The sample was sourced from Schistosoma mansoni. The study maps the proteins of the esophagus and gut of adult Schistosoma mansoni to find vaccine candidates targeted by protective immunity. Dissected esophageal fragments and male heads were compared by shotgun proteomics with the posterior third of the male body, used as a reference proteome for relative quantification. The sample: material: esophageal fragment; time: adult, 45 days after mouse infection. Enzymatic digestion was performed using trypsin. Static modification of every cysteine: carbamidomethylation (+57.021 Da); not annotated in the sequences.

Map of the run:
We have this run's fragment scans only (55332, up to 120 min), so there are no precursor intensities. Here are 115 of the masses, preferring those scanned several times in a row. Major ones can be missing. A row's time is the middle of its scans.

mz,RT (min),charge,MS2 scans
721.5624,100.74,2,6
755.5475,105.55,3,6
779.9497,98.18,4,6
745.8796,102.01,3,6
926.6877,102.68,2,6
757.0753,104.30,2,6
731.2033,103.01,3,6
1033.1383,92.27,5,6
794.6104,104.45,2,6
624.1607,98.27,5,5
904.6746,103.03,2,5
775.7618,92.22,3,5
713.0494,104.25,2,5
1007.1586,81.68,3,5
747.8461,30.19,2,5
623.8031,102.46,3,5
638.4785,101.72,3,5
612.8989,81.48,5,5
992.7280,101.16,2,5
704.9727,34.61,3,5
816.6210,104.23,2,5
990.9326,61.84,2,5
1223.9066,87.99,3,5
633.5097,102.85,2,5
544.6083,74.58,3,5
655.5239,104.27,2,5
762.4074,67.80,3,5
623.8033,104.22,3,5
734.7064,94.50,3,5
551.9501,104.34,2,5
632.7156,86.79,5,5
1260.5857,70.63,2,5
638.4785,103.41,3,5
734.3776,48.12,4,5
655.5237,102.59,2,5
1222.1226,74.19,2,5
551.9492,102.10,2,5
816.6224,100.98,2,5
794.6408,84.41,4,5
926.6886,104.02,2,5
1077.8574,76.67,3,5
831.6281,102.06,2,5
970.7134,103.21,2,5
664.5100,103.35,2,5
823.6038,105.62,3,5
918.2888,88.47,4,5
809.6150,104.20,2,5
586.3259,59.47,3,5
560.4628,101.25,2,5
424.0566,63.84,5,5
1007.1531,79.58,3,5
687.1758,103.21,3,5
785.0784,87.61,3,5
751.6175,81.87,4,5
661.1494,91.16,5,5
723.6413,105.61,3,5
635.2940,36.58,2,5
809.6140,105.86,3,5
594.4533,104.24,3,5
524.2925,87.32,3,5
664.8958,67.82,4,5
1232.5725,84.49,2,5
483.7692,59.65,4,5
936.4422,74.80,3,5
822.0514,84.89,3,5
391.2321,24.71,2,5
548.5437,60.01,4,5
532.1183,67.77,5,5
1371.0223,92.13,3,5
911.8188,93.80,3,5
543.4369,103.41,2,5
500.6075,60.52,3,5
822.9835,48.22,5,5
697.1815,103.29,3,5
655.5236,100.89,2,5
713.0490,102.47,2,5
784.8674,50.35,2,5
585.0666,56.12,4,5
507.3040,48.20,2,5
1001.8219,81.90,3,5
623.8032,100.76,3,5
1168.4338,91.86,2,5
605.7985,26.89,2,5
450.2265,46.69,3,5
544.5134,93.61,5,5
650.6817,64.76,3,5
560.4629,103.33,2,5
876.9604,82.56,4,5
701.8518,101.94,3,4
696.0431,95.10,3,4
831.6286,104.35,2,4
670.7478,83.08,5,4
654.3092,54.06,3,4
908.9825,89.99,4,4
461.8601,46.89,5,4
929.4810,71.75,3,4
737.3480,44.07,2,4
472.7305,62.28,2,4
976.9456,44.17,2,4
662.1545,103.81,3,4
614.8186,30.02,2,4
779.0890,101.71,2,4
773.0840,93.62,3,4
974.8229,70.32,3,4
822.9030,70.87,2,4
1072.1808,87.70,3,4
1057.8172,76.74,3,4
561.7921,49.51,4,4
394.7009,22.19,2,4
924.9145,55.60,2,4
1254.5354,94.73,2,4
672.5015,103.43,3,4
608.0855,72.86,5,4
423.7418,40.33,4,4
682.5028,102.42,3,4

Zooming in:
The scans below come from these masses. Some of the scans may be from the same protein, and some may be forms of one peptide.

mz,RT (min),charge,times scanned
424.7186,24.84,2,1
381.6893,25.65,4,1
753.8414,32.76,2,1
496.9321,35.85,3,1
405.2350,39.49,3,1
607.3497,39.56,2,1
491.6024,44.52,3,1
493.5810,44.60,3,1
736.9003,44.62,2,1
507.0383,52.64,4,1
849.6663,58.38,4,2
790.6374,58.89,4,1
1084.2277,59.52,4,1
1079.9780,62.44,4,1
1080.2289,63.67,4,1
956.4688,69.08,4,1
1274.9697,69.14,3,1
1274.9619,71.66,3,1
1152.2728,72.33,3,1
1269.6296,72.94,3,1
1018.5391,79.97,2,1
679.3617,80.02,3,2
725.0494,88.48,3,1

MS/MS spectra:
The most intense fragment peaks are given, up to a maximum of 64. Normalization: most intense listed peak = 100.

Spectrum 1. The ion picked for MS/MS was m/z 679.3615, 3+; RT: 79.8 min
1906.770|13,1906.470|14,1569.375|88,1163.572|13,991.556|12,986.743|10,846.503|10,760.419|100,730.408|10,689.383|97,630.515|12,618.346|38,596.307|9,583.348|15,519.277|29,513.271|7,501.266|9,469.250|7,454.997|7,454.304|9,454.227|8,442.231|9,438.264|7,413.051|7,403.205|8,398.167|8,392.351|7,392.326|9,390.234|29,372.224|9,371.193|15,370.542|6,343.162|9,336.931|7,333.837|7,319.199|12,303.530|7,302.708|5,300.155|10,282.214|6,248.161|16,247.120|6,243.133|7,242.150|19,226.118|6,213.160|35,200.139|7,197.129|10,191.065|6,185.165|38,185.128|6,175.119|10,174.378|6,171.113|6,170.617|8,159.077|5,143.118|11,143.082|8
Candidates, best first:
#1 LVLQEFFGDNLAAVEAATK | 99%
Annotation:
143.082	internal AA
143.118	internal AV-CO
171.113	internal AV
185.128	internal LA
185.165	a2
213.160	b2
242.150	internal LQ
248.161	y2
300.155	internal AVE
319.199	y3
343.162	internal DNL
371.193	internal LQE
372.224	y4-H2O
390.234	y4
454.304	b4
501.266	y5-H2O
519.277	y5
583.348	b5
618.346	y6
689.383	y7
730.408	b6
760.419	y8
1163.572	b10

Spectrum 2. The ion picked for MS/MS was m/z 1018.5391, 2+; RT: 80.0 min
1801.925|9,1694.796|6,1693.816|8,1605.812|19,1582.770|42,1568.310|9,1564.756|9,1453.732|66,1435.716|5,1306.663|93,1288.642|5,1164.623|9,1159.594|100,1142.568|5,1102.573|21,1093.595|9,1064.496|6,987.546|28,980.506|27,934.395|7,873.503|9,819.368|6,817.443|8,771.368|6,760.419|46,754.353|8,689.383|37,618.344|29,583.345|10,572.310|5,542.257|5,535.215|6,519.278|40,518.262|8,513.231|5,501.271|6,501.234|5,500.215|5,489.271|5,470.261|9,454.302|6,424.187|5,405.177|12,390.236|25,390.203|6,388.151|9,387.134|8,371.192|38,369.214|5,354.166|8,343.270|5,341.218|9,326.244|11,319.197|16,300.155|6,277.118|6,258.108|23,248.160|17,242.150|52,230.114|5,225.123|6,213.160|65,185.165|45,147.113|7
Same neutral mass as scan 1, at another charge and at about the same time. Recurring here: scan 1's b5, y2, y3, y4, y5, y6, y7 and y8.
Candidates, best first:
#1 LVLQEFFGDNLAAVEAATK | 99%
Annotation:
147.113	y1
185.165	a2
213.160	b2
230.114	internal QE-CO
242.150	internal LQ
248.160	y2
258.108	internal QE
277.118	internal EF
300.155	internal AVE
319.197	y3
326.244	b3
341.218	internal VLQ
371.192	internal LQE
390.236	y4
405.177	internal QEF
424.187	internal EFF
454.302	b4
470.261	internal VLQE
501.271	y5-H2O
518.262	internal LQEF
519.278	y5
583.345	b5
618.344	y6
689.383	y7
760.419	y8
873.503	y9
987.546	y10
1102.573	y11
1142.568	y12-NH3
1159.594	y12
1288.642	y13-H2O
1306.663	y13
1435.716	y14-H2O
1453.732	y14
1564.756	y15-H2O
1582.770	y15
1693.816	y16-NH3
Looks chimeric with: WAGDNPIPCEIPVPDTQAIYEIEVATR (3+, m/z 1018.83): b7 754.353, y7 817.443, y8 980.506, y9 1093.595, y10 1164.623, y14 1605.812, y16 1801.925

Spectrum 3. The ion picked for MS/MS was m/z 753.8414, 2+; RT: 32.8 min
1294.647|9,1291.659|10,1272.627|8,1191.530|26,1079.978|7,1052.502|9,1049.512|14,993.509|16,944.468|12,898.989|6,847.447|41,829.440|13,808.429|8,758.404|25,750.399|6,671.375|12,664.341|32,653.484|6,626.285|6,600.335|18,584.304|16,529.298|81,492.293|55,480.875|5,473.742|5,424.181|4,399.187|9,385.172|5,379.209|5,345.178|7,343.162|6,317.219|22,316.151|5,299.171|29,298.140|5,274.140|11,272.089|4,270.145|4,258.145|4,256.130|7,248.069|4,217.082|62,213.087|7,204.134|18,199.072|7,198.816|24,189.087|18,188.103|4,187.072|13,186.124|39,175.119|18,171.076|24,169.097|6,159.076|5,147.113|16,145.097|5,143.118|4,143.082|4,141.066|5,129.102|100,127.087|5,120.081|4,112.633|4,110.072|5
Candidates, best first:
#1 SEVSCDASAAPDLGK | 99%
Annotation:
129.102	y1-H2O
147.113	y1
186.124	y2-H2O
189.087	a2
199.072	b2-H2O
204.134	y2
217.082	b2
298.140	b3-H2O
316.151	b3
317.219	y3
385.172	b4-H2O
529.298	y5
600.335	y6
671.375	y7
758.404	y8
829.440	y9
944.468	y10
1191.530	y12
Looks chimeric with: SSVALSDPATASTTAK (2+, m/z 753.89): b3 274.140, b4 345.178, y8 750.399, y9 847.447, y11 1049.512

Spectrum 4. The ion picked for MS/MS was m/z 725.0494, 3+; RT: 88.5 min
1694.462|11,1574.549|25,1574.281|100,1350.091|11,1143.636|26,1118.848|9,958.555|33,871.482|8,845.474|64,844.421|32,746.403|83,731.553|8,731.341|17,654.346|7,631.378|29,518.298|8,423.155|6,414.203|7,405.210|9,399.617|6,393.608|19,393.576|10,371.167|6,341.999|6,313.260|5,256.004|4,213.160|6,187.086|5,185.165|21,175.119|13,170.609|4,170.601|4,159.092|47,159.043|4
Candidates, best first:
#1 IVEM(ox)NQLWGQLVDLITER | 99%
Annotation:
159.092	imm W
175.119	y1
185.165	a2
213.160	b2
405.210	y3
518.298	y4
631.378	y5
731.341	b6
746.403	y6
844.421	b7
845.474	y7
958.555	y8
1143.636	y10

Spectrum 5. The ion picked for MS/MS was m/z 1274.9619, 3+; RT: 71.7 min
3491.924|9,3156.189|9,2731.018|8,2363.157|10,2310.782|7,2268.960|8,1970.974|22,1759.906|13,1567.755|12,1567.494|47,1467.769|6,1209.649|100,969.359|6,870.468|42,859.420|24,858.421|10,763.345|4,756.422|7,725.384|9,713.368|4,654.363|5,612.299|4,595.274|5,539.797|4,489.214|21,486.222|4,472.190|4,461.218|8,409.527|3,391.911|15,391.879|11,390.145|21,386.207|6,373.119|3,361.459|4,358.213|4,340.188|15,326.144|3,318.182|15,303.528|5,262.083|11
Candidates, best first:
#1 M(ox)NQVVDQATPFIVGSFTPDMGAYKPIEPEIVQER | 60%
Annotation:
262.083	b2
326.144	b3-CH4SO
340.188	internal PIE
358.213	internal PFI
373.119	b3-NH3
390.145	b3
461.218	a4
472.190	b4-NH3
489.214	b4
870.468	y7
1209.649	y10
1759.906	y15

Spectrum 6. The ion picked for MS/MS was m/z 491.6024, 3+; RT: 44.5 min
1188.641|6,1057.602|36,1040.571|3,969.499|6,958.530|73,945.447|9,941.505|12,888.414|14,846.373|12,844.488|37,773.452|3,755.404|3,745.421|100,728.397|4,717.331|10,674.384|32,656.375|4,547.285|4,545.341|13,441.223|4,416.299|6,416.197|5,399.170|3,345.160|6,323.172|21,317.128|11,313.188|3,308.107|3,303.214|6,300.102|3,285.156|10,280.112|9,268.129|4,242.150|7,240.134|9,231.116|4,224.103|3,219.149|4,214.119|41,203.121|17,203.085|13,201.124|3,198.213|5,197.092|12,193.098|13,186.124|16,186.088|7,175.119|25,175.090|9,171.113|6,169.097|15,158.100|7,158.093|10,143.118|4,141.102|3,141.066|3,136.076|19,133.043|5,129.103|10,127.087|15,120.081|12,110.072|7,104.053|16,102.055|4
Candidates, best first:
#1 VNAMVNVAEELKR | 99%
Annotation:
102.055	imm E
104.053	imm M
143.118	internal VA-CO
158.093	y1-NH3
171.113	internal VA
175.090	internal AM-CO
175.119	y1
186.088	internal NA
186.124	a2
197.092	b2-NH3
203.085	internal AM
203.121	internal MV-CO
214.119	b2
231.116	internal MV
268.129	b3-NH3
285.156	b3
303.214	y2
313.188	internal VNV
317.128	internal NAM
345.160	internal MVN
399.170	b4-NH3
416.197	b4
416.299	y3
545.341	y4
656.375	y5-H2O
674.384	y5
728.397	y6-NH3
745.421	y6
844.488	y7
941.505	y8-NH3
958.530	y8
1040.571	y9-NH3
1057.602	y9
1188.641	y10

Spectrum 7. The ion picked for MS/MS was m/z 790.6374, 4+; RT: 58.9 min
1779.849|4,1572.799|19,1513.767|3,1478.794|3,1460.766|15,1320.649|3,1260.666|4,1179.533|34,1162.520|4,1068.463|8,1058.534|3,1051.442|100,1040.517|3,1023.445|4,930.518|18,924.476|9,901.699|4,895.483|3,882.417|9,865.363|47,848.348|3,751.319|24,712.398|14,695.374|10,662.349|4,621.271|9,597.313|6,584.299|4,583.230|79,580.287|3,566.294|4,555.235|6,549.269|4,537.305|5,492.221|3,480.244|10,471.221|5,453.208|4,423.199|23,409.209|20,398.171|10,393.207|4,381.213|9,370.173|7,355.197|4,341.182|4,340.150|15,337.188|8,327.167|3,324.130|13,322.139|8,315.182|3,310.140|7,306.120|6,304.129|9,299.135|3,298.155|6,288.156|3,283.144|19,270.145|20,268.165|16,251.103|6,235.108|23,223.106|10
Candidates, best first:
#1 HGEVCPANWKPNSATIKPDPVASLSYFSS | 90%
Annotation:
223.106	internal SY-CO
235.108	internal FS
251.103	internal SY
268.165	internal PVA
270.145	internal SLS-H2O
288.156	internal SLS
299.135	internal PNS
306.120	b3-H2O
310.140	internal PDP
315.182	internal WK
322.139	y3-H2O
324.130	b3
340.150	y3
341.182	internal KPD
355.197	internal PVAS
370.173	internal PNSA
398.171	internal SYF
409.209	internal PDPV
423.199	b4
471.221	internal PNSAT
480.244	internal PDPVA
555.235	a5
583.230	b5
597.313	internal PANWK
751.319	b7
865.363	b8
1023.445	a9
1051.442	b9
1162.520	b10-NH3
1179.533	b10
1320.649	b25-NH3++

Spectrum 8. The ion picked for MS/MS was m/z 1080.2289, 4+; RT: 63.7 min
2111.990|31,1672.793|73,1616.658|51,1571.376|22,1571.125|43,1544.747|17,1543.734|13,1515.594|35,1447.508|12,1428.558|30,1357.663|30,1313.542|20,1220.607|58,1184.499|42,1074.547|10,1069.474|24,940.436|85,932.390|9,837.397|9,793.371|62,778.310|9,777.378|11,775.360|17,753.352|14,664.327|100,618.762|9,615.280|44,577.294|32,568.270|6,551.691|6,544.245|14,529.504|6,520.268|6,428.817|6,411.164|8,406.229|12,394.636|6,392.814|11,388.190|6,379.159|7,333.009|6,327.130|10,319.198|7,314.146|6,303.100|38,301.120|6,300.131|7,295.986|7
Candidates, best first: unknown

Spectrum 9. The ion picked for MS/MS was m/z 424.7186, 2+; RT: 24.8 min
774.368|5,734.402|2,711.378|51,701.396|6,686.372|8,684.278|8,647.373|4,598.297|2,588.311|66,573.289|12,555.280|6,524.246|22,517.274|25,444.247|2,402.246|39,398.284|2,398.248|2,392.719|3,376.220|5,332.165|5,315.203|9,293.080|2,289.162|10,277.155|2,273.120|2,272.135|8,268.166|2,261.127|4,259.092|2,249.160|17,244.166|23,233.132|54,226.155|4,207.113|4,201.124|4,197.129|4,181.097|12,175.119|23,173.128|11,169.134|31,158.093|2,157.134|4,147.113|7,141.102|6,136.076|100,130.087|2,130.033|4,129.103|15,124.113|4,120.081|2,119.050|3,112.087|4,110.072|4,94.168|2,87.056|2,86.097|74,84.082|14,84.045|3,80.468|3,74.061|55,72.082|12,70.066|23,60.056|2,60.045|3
Candidates, best first:
#1 M(ox)IADINR | 98%
Annotation:
86.097	imm L/I
87.056	imm N
112.087	imm R-NH3
158.093	y1-NH3
175.119	y1
197.129	b2-CH4SO
233.132	a2
261.127	b2
268.166	b3-CH4SO
272.135	y2-NH3
289.162	y2
332.165	b3
392.719	p-CH4SO++
402.246	y3
517.274	y4
588.311	y5
701.396	y6

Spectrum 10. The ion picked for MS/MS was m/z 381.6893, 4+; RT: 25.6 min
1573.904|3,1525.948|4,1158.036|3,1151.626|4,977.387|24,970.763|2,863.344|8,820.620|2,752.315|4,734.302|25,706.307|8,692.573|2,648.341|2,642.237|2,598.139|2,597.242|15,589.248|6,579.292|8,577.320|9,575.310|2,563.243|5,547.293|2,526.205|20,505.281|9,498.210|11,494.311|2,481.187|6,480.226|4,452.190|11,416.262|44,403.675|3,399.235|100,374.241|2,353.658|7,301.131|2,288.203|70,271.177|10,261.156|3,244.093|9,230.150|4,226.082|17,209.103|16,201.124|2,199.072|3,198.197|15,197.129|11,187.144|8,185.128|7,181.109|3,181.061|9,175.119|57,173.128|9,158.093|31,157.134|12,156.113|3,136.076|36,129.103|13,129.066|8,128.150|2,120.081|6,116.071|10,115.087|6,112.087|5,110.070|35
Candidates, best first:
#1 ENYHAHENIQLR | 99%
Annotation:
110.070	imm H
112.087	imm R-NH3
136.076	imm Y
158.093	y1-NH3
175.119	y1
181.109	internal HA-CO
209.103	internal HA
226.082	b2-H2O
244.093	b2
271.177	y2-NH3
288.203	y2
301.131	internal YH
399.235	y3-NH3
416.262	y3
452.190	internal AHEN
526.205	b4-H2O
597.242	b5-H2O
734.302	b6-H2O
752.315	b6
863.344	b7-H2O
977.387	b8-H2O

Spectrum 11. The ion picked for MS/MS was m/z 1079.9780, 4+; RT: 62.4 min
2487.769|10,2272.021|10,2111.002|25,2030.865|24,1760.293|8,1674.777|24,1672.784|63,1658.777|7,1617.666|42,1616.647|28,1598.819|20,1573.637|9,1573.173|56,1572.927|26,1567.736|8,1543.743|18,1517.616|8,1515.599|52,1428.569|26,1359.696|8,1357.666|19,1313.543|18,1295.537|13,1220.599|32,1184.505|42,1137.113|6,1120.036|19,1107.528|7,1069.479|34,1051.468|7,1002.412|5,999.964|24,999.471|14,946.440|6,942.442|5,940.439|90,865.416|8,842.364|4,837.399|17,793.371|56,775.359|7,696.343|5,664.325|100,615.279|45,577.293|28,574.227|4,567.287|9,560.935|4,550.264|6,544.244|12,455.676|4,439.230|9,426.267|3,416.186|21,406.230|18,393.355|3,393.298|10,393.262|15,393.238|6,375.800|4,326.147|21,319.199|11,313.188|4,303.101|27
Candidates, best first:
#1 (ac)-MEIQAIHQNLHWEPNNIQNANYTSDEDEFESGNSTAK | 99%
Annotation:
303.101	b2
313.188	internal IQA
319.199	y3
326.147	internal PNN
406.230	y4
416.186	b3
426.267	internal IQAI
439.230	internal PNNI
544.244	b4
567.287	internal PNNIQ
577.293	y6
615.279	b5
664.325	y7
775.359	y8-H2O
793.371	y8
865.416	b7
940.439	y9
942.442	b15++
999.471	b16++
1051.468	y10-H2O
1069.479	y10
1107.528	b9
1120.036	b18++
1184.505	y11
1220.599	b10
1295.537	y12-H2O
1313.543	y12
1357.666	b11
1428.569	y13
1515.599	y14
1543.743	b12
1616.647	y15
1672.784	b13
2111.002	b17

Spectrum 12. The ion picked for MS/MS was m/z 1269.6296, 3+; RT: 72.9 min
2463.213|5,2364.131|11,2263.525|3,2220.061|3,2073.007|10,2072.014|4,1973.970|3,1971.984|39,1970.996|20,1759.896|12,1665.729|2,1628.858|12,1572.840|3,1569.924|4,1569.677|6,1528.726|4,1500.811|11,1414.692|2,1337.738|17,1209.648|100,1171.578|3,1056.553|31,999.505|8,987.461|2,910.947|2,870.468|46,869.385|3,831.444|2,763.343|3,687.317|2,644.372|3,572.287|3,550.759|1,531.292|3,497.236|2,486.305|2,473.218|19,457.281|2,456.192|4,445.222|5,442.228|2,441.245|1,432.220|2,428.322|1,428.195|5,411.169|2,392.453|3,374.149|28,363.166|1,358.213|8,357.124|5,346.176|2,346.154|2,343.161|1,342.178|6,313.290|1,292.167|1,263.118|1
Candidates, best first:
#1 MNQVVDQATPFIVGSFTPDMGAYKPIEPEIVQER | 99%
Annotation:
292.167	internal YK
342.178	internal NQV
343.161	internal VDQ
346.154	a3
346.176	internal TPF
357.124	b3-NH3
358.213	internal PFI
374.149	b3
432.220	y3
441.245	internal NQVV
442.228	internal QVVD
445.222	a4
456.192	b4-NH3
457.281	internal PFIV
473.218	b4
531.292	y4
572.287	b5
644.372	y5
687.317	b6
869.385	b8-NH3
870.468	y7
987.461	b9
999.505	y8
1209.648	y10
1337.738	y11
1500.811	y12
1628.858	y14
1759.896	y15
1971.984	y17
2073.007	y18
2220.061	y19
2364.131	y21
2463.213	y22

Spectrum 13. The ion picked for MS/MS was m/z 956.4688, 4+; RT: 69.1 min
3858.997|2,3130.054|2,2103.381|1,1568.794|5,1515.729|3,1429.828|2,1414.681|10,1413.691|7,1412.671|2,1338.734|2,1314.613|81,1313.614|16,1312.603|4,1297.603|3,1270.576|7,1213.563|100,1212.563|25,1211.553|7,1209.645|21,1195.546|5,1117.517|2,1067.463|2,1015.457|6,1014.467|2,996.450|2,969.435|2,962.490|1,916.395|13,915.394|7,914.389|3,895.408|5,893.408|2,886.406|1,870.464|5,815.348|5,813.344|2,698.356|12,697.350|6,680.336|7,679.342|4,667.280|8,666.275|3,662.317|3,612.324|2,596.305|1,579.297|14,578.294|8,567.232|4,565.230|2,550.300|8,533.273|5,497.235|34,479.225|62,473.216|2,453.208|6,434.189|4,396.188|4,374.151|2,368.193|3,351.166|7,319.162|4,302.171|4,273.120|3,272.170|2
Relative to scan 12, this peptide measures about 15.98 Da heavier. Recurring here: that scan's b3, b4, y7 and y10.
Candidates, best first:
#1 MNQVVDQATPFIVGSFTPDM(ox)GAYKPIEPEIVQER | 60%
Annotation:
374.151	b3
473.216	b4
870.464	y7
886.406	b8
969.435	b9-H2O
1209.645	y10
1213.563	b11-H2O
1412.671	b26++
1568.794	y28++

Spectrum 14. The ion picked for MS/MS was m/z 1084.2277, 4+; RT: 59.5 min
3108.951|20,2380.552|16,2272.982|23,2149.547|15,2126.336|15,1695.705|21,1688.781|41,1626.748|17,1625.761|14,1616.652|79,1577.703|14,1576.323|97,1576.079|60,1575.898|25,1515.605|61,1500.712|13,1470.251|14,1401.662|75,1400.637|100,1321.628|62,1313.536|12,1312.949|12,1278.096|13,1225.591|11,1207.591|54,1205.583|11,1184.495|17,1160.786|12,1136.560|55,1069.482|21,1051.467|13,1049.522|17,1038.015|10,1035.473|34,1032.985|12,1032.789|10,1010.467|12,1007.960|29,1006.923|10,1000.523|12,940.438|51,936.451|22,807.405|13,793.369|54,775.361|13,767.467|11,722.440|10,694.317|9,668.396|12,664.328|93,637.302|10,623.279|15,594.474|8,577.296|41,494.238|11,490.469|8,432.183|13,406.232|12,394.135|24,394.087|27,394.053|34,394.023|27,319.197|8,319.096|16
Candidates, best first: not identified

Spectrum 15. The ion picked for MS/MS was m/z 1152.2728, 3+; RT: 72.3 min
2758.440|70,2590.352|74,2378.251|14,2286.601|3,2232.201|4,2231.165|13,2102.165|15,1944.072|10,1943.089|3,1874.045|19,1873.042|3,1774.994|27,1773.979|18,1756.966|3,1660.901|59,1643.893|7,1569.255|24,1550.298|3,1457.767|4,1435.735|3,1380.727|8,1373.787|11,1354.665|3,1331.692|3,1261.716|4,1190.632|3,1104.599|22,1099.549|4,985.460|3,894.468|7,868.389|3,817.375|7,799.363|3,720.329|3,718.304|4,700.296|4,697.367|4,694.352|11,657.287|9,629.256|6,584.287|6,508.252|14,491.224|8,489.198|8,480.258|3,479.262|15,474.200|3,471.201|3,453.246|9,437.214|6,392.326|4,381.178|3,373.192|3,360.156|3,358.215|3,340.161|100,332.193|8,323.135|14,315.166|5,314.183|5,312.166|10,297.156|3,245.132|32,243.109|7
Candidates, best first:
#1 MLLPNQPAPDFEGTAVIGTELRPISLSQFQGK | 99%
Annotation:
243.109	internal NQ
245.132	b2
297.156	internal QPA
314.183	y3-H2O
315.166	y3-NH3
332.193	y3
340.161	internal PNQ
358.215	b3
360.156	internal PDF
381.178	internal PAPD
437.214	internal PNQP
453.246	internal LPNQ
479.262	y4
489.198	internal PDFE
491.224	internal SQFQ
508.252	internal PNQPA
657.287	internal PAPDFE
694.352	y6
697.367	b6
894.468	y8
1104.599	y10
1373.787	y12
1643.893	y15-NH3
1660.901	y15
1756.966	y16-NH3
1773.979	y16
1774.994	y16 13C
1873.042	y17
1944.072	y18
2102.165	y20
2378.251	y22
2590.352	y24
2758.440	y26

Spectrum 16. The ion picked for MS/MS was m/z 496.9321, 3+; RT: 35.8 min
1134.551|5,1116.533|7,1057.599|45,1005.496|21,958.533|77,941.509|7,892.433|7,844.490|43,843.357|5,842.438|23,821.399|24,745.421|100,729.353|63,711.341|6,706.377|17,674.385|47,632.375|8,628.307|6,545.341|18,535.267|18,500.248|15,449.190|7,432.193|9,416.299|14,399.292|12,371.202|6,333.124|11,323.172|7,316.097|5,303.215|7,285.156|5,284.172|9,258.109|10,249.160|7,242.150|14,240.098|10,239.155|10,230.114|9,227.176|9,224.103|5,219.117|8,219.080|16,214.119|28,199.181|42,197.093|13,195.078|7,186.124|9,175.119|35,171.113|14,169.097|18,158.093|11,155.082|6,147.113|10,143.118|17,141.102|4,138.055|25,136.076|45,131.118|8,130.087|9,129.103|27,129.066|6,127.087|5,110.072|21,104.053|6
Compared with scan 6, this peptide measures about 15.99 Da heavier. Recurring here: that scan's y2, y3, y4, y5, y6, y7, y8 and y9. Shifted by that mass: that scan's b4 to 432.193.
Candidates, best first:
#1 VNAM(ox)VNVAEELKR | 99%
Annotation:
104.053	imm M
143.118	internal VA-CO
158.093	y1-NH3
171.113	internal VA
175.119	y1
186.124	a2
197.093	b2-NH3
214.119	b2
219.080	internal AM(ox)
285.156	b3
303.215	y2
333.124	internal NAM(ox)
416.299	y3
432.193	b4
545.341	y4
674.385	y5
745.421	y6
844.490	y7
941.509	y8-NH3
958.533	y8
1057.599	y9

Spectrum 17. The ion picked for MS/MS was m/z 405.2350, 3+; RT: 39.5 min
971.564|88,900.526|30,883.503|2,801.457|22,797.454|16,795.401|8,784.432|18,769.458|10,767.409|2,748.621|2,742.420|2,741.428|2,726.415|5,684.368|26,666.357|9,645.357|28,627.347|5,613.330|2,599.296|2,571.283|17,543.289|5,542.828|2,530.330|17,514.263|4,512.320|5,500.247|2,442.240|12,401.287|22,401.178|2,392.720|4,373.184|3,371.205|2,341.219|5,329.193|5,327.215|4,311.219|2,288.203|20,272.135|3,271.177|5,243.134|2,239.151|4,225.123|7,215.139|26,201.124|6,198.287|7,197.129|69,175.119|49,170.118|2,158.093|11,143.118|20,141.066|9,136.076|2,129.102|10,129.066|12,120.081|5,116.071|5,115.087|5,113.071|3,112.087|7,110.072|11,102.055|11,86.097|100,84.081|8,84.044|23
Candidates, best first:
#1 ELAVRDELIR | 99%
Annotation:
84.044	imm E-H2O
86.097	imm L/I
102.055	a1
112.087	imm R-NH3
158.093	y1-NH3
175.119	y1
215.139	a2
225.123	b2-H2O
243.134	b2
271.177	y2-NH3
272.135	internal RD
288.203	y2
327.215	internal AVR
371.205	internal VRD
392.720	y6-NH3++
401.178	internal RDE
401.287	y3
442.240	internal AVRD
500.247	internal VRDE
512.320	y4-H2O
514.263	internal RDEL
530.330	y4
542.828	y9++
627.347	y5-H2O
645.357	y5
666.357	b6-H2O
684.368	b6
784.432	y6-NH3
795.401	b7-H2O
801.457	y6
883.503	y7-NH3
900.526	y7
971.564	y8

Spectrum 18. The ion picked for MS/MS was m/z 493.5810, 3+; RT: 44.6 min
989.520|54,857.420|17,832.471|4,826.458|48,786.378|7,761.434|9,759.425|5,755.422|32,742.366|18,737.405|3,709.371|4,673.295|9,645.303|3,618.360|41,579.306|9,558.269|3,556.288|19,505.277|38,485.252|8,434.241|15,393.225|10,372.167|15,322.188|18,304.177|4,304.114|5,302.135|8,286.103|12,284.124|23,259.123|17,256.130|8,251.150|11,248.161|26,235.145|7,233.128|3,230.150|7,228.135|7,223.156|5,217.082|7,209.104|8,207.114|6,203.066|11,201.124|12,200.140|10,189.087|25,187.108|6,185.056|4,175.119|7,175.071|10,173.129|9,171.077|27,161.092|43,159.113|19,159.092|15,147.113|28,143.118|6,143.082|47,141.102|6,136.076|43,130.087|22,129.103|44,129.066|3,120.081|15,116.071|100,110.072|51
Candidates, best first:
#1 STDSVYAHLAWTK | 99%
Annotation:
110.072	imm H
116.071	y2-NH3++
129.103	y1-H2O
130.087	y1-NH3
136.076	imm Y
147.113	y1
159.092	imm W
159.113	internal SV-CO
161.092	a2
171.077	b2-H2O
175.071	internal DS-CO
185.056	internal DS-H2O
187.108	internal SV
189.087	b2
203.066	internal DS
209.104	internal AH
217.082	internal TD
223.156	internal HL-CO
230.150	y2-H2O
248.161	y2
251.150	internal HL
284.124	internal DSV-H2O
286.103	b3-H2O
302.135	internal DSV
304.114	b3
322.188	internal AHL
372.167	internal YAH
393.225	internal AHLA
434.241	y3
485.252	internal YAHL
505.277	y4
579.306	y10-H2O++
618.360	y5
737.405	y6-H2O
755.422	y6
826.458	y7
989.520	y8

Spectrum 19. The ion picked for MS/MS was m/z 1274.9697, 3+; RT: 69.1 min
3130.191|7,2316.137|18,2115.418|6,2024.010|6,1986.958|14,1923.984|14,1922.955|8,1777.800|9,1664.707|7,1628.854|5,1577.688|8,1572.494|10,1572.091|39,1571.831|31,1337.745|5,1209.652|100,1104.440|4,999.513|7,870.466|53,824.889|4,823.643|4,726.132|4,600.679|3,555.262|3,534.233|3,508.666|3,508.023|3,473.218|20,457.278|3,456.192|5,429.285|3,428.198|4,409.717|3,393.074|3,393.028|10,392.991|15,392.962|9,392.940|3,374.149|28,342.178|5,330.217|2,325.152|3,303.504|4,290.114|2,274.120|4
Against scan 12, this peptide measures about 16.02 Da heavier. Shared peaks include that scan's b3, b4, y7, y8, y10, y11 and y14.
Candidates, best first:
#1 MNQVVDQATPFIVGSFTPDM(ox)GAYKPIEPEIVQER | 60%
Annotation:
342.178	internal NQV
374.149	b3
456.192	b4-NH3
457.278	internal PFIV
473.218	b4
555.262	b5-NH3
870.466	y7
999.513	y8
1209.652	y10
1337.745	y11
1571.831	y13
1628.854	y14
1923.984	y17-CH4SO
2316.137	y21-CH4SO

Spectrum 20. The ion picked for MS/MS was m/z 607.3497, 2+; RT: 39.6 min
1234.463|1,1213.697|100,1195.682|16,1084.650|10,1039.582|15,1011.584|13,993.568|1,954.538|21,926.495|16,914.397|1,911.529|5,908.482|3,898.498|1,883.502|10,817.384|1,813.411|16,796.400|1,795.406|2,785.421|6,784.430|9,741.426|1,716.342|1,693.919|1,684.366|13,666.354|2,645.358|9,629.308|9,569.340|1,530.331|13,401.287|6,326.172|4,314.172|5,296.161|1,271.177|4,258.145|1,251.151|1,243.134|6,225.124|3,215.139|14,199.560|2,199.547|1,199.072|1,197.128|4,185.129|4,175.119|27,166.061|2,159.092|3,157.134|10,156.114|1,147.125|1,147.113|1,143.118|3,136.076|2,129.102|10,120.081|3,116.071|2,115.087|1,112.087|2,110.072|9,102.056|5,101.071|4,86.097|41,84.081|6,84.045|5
The same neutral mass as scan 17, in a different charge state and at about the same time. Recurring here: scan 17's b2, b6, y1, y3, y4 and y5.
Candidates, best first:
#1 ELAVRDELIR | 99%
Annotation:
84.045	imm E-H2O
86.097	imm L/I
102.056	a1
112.087	imm R-NH3
157.134	internal LA-CO
175.119	y1
185.129	internal LA
215.139	a2
225.124	b2-H2O
243.134	b2
271.177	y2-NH3
296.161	b3-H2O
314.172	b3
401.287	y3
530.331	y4
569.340	b5
645.358	y5
666.354	b6-H2O
684.366	b6
784.430	y6-NH3
785.421	a7
795.406	b7-H2O
813.411	b7
883.502	y7-NH3
898.498	a8
908.482	b8-H2O
926.495	b8
954.538	y8-NH3
1011.584	a9
1039.582	b9
1084.650	y9
1213.697	p

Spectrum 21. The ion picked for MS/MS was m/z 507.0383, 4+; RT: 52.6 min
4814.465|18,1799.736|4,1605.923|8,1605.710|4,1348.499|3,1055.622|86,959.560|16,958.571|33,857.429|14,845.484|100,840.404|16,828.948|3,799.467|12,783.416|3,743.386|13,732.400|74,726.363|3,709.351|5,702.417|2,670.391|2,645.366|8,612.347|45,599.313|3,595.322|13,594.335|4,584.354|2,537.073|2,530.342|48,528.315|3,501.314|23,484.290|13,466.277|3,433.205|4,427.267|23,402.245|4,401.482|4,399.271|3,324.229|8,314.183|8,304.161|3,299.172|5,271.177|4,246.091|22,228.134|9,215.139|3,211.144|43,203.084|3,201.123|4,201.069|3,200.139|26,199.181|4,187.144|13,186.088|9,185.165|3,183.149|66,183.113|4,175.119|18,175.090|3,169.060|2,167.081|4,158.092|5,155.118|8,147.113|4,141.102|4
Candidates, best first:
#1 KAGGLGQMNIPLLSDKNLR | 99%
Annotation:
158.092	y1-NH3
175.119	y1
183.113	b2-NH3
183.149	internal IP-CO
186.088	internal GQ
200.139	b2
201.123	internal LS
211.144	internal IP
228.134	internal NI
246.091	internal MN
271.177	y2-NH3
299.172	internal LGQ
314.183	b4
324.229	internal IPL
399.271	a5
402.245	y3
427.267	b5
466.277	b6-H2O
484.290	b6
528.315	y9++
530.342	y4
584.354	a7
594.335	b7-H2O
595.322	b7-NH3
612.347	b7
645.366	y5
726.363	b8-NH3
732.400	y6
743.386	b8
840.404	b9-NH3
845.484	y7
857.429	b9
958.571	y8
1055.622	y9

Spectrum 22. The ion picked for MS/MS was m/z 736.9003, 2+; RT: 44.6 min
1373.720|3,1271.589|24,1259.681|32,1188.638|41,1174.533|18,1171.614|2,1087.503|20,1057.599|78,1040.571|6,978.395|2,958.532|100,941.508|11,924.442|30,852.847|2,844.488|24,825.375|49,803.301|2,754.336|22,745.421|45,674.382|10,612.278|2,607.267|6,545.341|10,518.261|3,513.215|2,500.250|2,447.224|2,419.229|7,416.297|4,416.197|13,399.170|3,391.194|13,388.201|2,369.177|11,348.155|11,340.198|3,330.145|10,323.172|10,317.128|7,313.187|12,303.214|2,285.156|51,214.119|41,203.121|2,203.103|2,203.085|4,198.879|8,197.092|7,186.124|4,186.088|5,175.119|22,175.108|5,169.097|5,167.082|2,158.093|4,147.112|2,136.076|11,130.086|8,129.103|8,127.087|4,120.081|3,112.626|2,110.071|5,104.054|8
The same neutral mass as scan 6, in a different charge state and at about the same time. Shared peaks include scan 6's y3, y4, y5, y6, y7, y8, y9 and y10.
Candidates, best first:
#1 VNAMVNVAEELKR | 99%
Annotation:
104.054	imm M
158.093	y1-NH3
175.119	y1
186.088	internal NA
186.124	a2
197.092	b2-NH3
203.085	internal AM
214.119	b2
285.156	b3
303.214	y2
313.187	internal VNV
317.128	internal NAM
388.201	a4
399.170	b4-NH3
416.197	b4
416.297	y3
545.341	y4
612.278	b6-NH3
674.382	y5
745.421	y6
844.488	y7
941.508	y8-NH3
958.532	y8
1040.571	y9-NH3
1057.599	y9
1171.614	y10-NH3
1188.638	y10
1259.681	y11
1373.720	y12
Looks chimeric with: TTPSYVAFTDSER (2+, m/z 737.35): b2 203.103, y3 391.194, y5 607.267, y6 754.336, y7 825.375, y8 924.442, y9 1087.503, y10 1174.533, y11 1271.589

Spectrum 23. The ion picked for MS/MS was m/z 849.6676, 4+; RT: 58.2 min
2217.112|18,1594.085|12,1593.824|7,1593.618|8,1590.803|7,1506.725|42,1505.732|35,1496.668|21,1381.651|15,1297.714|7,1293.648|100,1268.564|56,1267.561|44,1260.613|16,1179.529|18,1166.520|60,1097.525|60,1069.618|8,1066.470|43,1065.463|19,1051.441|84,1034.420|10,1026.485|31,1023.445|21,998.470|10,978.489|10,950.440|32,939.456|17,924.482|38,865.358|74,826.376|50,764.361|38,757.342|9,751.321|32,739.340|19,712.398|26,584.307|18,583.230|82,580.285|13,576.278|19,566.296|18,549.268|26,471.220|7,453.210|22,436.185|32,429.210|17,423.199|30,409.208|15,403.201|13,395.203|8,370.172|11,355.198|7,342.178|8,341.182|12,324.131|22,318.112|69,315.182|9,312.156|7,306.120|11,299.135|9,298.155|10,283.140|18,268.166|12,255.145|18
Compared with scan 7, the neutral mass is about 236.12 Da heavier. Shared peaks include that scan's b3, b4, b5, b7, b8, b9 and b10. Moved by the same mass: scan 7's y3 to 576.278 (y5 here).
Candidates, best first:
#1 HGEVCPANWKPNSATIKPDPVASLSYFSSVH | 99%
Annotation:
255.145	y2
268.166	internal PVA
283.140	internal PAN
299.135	internal PNS
306.120	b3-H2O
312.156	internal DPV
315.182	internal WK
324.131	b3
341.182	internal KPD
342.178	y3
355.198	internal PVAS
370.172	y6++
395.203	a4
409.208	internal PDPV
423.199	b4
429.210	y4
471.220	internal PNSAT
549.268	y10++
576.278	y5
583.230	b5
584.307	internal PNSATI
739.340	y6
751.321	b7
826.376	y7
865.358	b8
924.482	y17++
939.456	y8
1023.445	a9
1026.485	y9
1034.420	b9-NH3
1051.441	b9
1097.525	y10
1179.529	b10
1293.648	y12
1505.732	y14
1506.725	y14 13C
2217.112	y21

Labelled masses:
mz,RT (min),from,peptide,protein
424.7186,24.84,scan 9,M(ox)IADINR,Spectrin beta chain (A0A3Q0KNV9)
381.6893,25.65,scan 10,ENYHAHENIQLR,Spectrin beta chain (A0A3Q0KNV9)
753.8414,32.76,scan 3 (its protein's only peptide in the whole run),SEVSCDASAAPDLGK,Putative drug transporter (A0A3Q0KMY9) (rests on one peptide)
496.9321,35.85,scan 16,VNAM(ox)VNVAEELKR,Spectrin beta chain (A0A3Q0KNV9)
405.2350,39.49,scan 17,ELAVRDELIR,Spectrin beta chain (A0A3Q0KNV9)
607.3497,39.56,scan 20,ELAVRDELIR,Spectrin beta chain (A0A3Q0KNV9)
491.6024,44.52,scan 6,VNAMVNVAEELKR,Spectrin beta chain (A0A3Q0KNV9)
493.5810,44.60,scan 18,STDSVYAHLAWTK,TPx-2
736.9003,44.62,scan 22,VNAMVNVAEELKR,Spectrin beta chain (A0A3Q0KNV9)
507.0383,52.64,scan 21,KAGGLGQMNIPLLSDKNLR,TPx-2
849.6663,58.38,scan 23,HGEVCPANWKPNSATIKPDPVASLSYFSSVH,TPx-2
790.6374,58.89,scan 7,HGEVCPANWKPNSATIKPDPVASLSYFSS,TPx-2
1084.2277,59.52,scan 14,unknown,-
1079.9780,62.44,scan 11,(ac)-MEIQAIHQNLHWEPNNIQNANYTSDEDEFESGNSTAK,Spectrin beta chain (A0A3Q0KNV9)
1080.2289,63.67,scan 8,unknown,-
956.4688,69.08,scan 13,MNQVVDQATPFIVGSFTPDM(ox)GAYKPIEPEIVQER (uncertain),"Spectrin beta chain (A0A3Q0KNV9), if the peptide is right"
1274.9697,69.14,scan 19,MNQVVDQATPFIVGSFTPDM(ox)GAYKPIEPEIVQER (uncertain),"Spectrin beta chain (A0A3Q0KNV9), if the peptide is right"
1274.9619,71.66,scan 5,M(ox)NQVVDQATPFIVGSFTPDMGAYKPIEPEIVQER (uncertain),"Spectrin beta chain (A0A3Q0KNV9), if the peptide is right"
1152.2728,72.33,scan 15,MLLPNQPAPDFEGTAVIGTELRPISLSQFQGK,TPx-2
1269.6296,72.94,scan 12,MNQVVDQATPFIVGSFTPDMGAYKPIEPEIVQER,Spectrin beta chain (A0A3Q0KNV9)
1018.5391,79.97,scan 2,LVLQEFFGDNLAAVEAATK,Spectrin beta chain (A0A3Q0KNV9)
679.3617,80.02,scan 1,LVLQEFFGDNLAAVEAATK,Spectrin beta chain (A0A3Q0KNV9)
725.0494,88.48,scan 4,IVEM(ox)NQLWGQLVDLITER,Spectrin beta chain (A0A3Q0KNV9)

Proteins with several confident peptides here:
- Scans 1, 2, 4, 6, 9, 10, 11, 12, 16, 17, 20 and 22: 8 peptides of Spectrin beta chain (A0A3Q0KNV9). These scans cover residues 1-37, 387-393, 406-415, 443-461, 477-501, 583-616 and 723-740 of its 2340 residues. Scans 5, 13 and 19 may belong here too.
- Scans 7, 15, 18, 21 and 23: 5 peptides of Thioredoxin peroxidase (TPx-2, Q9Y0D3). These scans cover residues 1-32, 72-84, 88-106 and 164-194 of its 194 residues.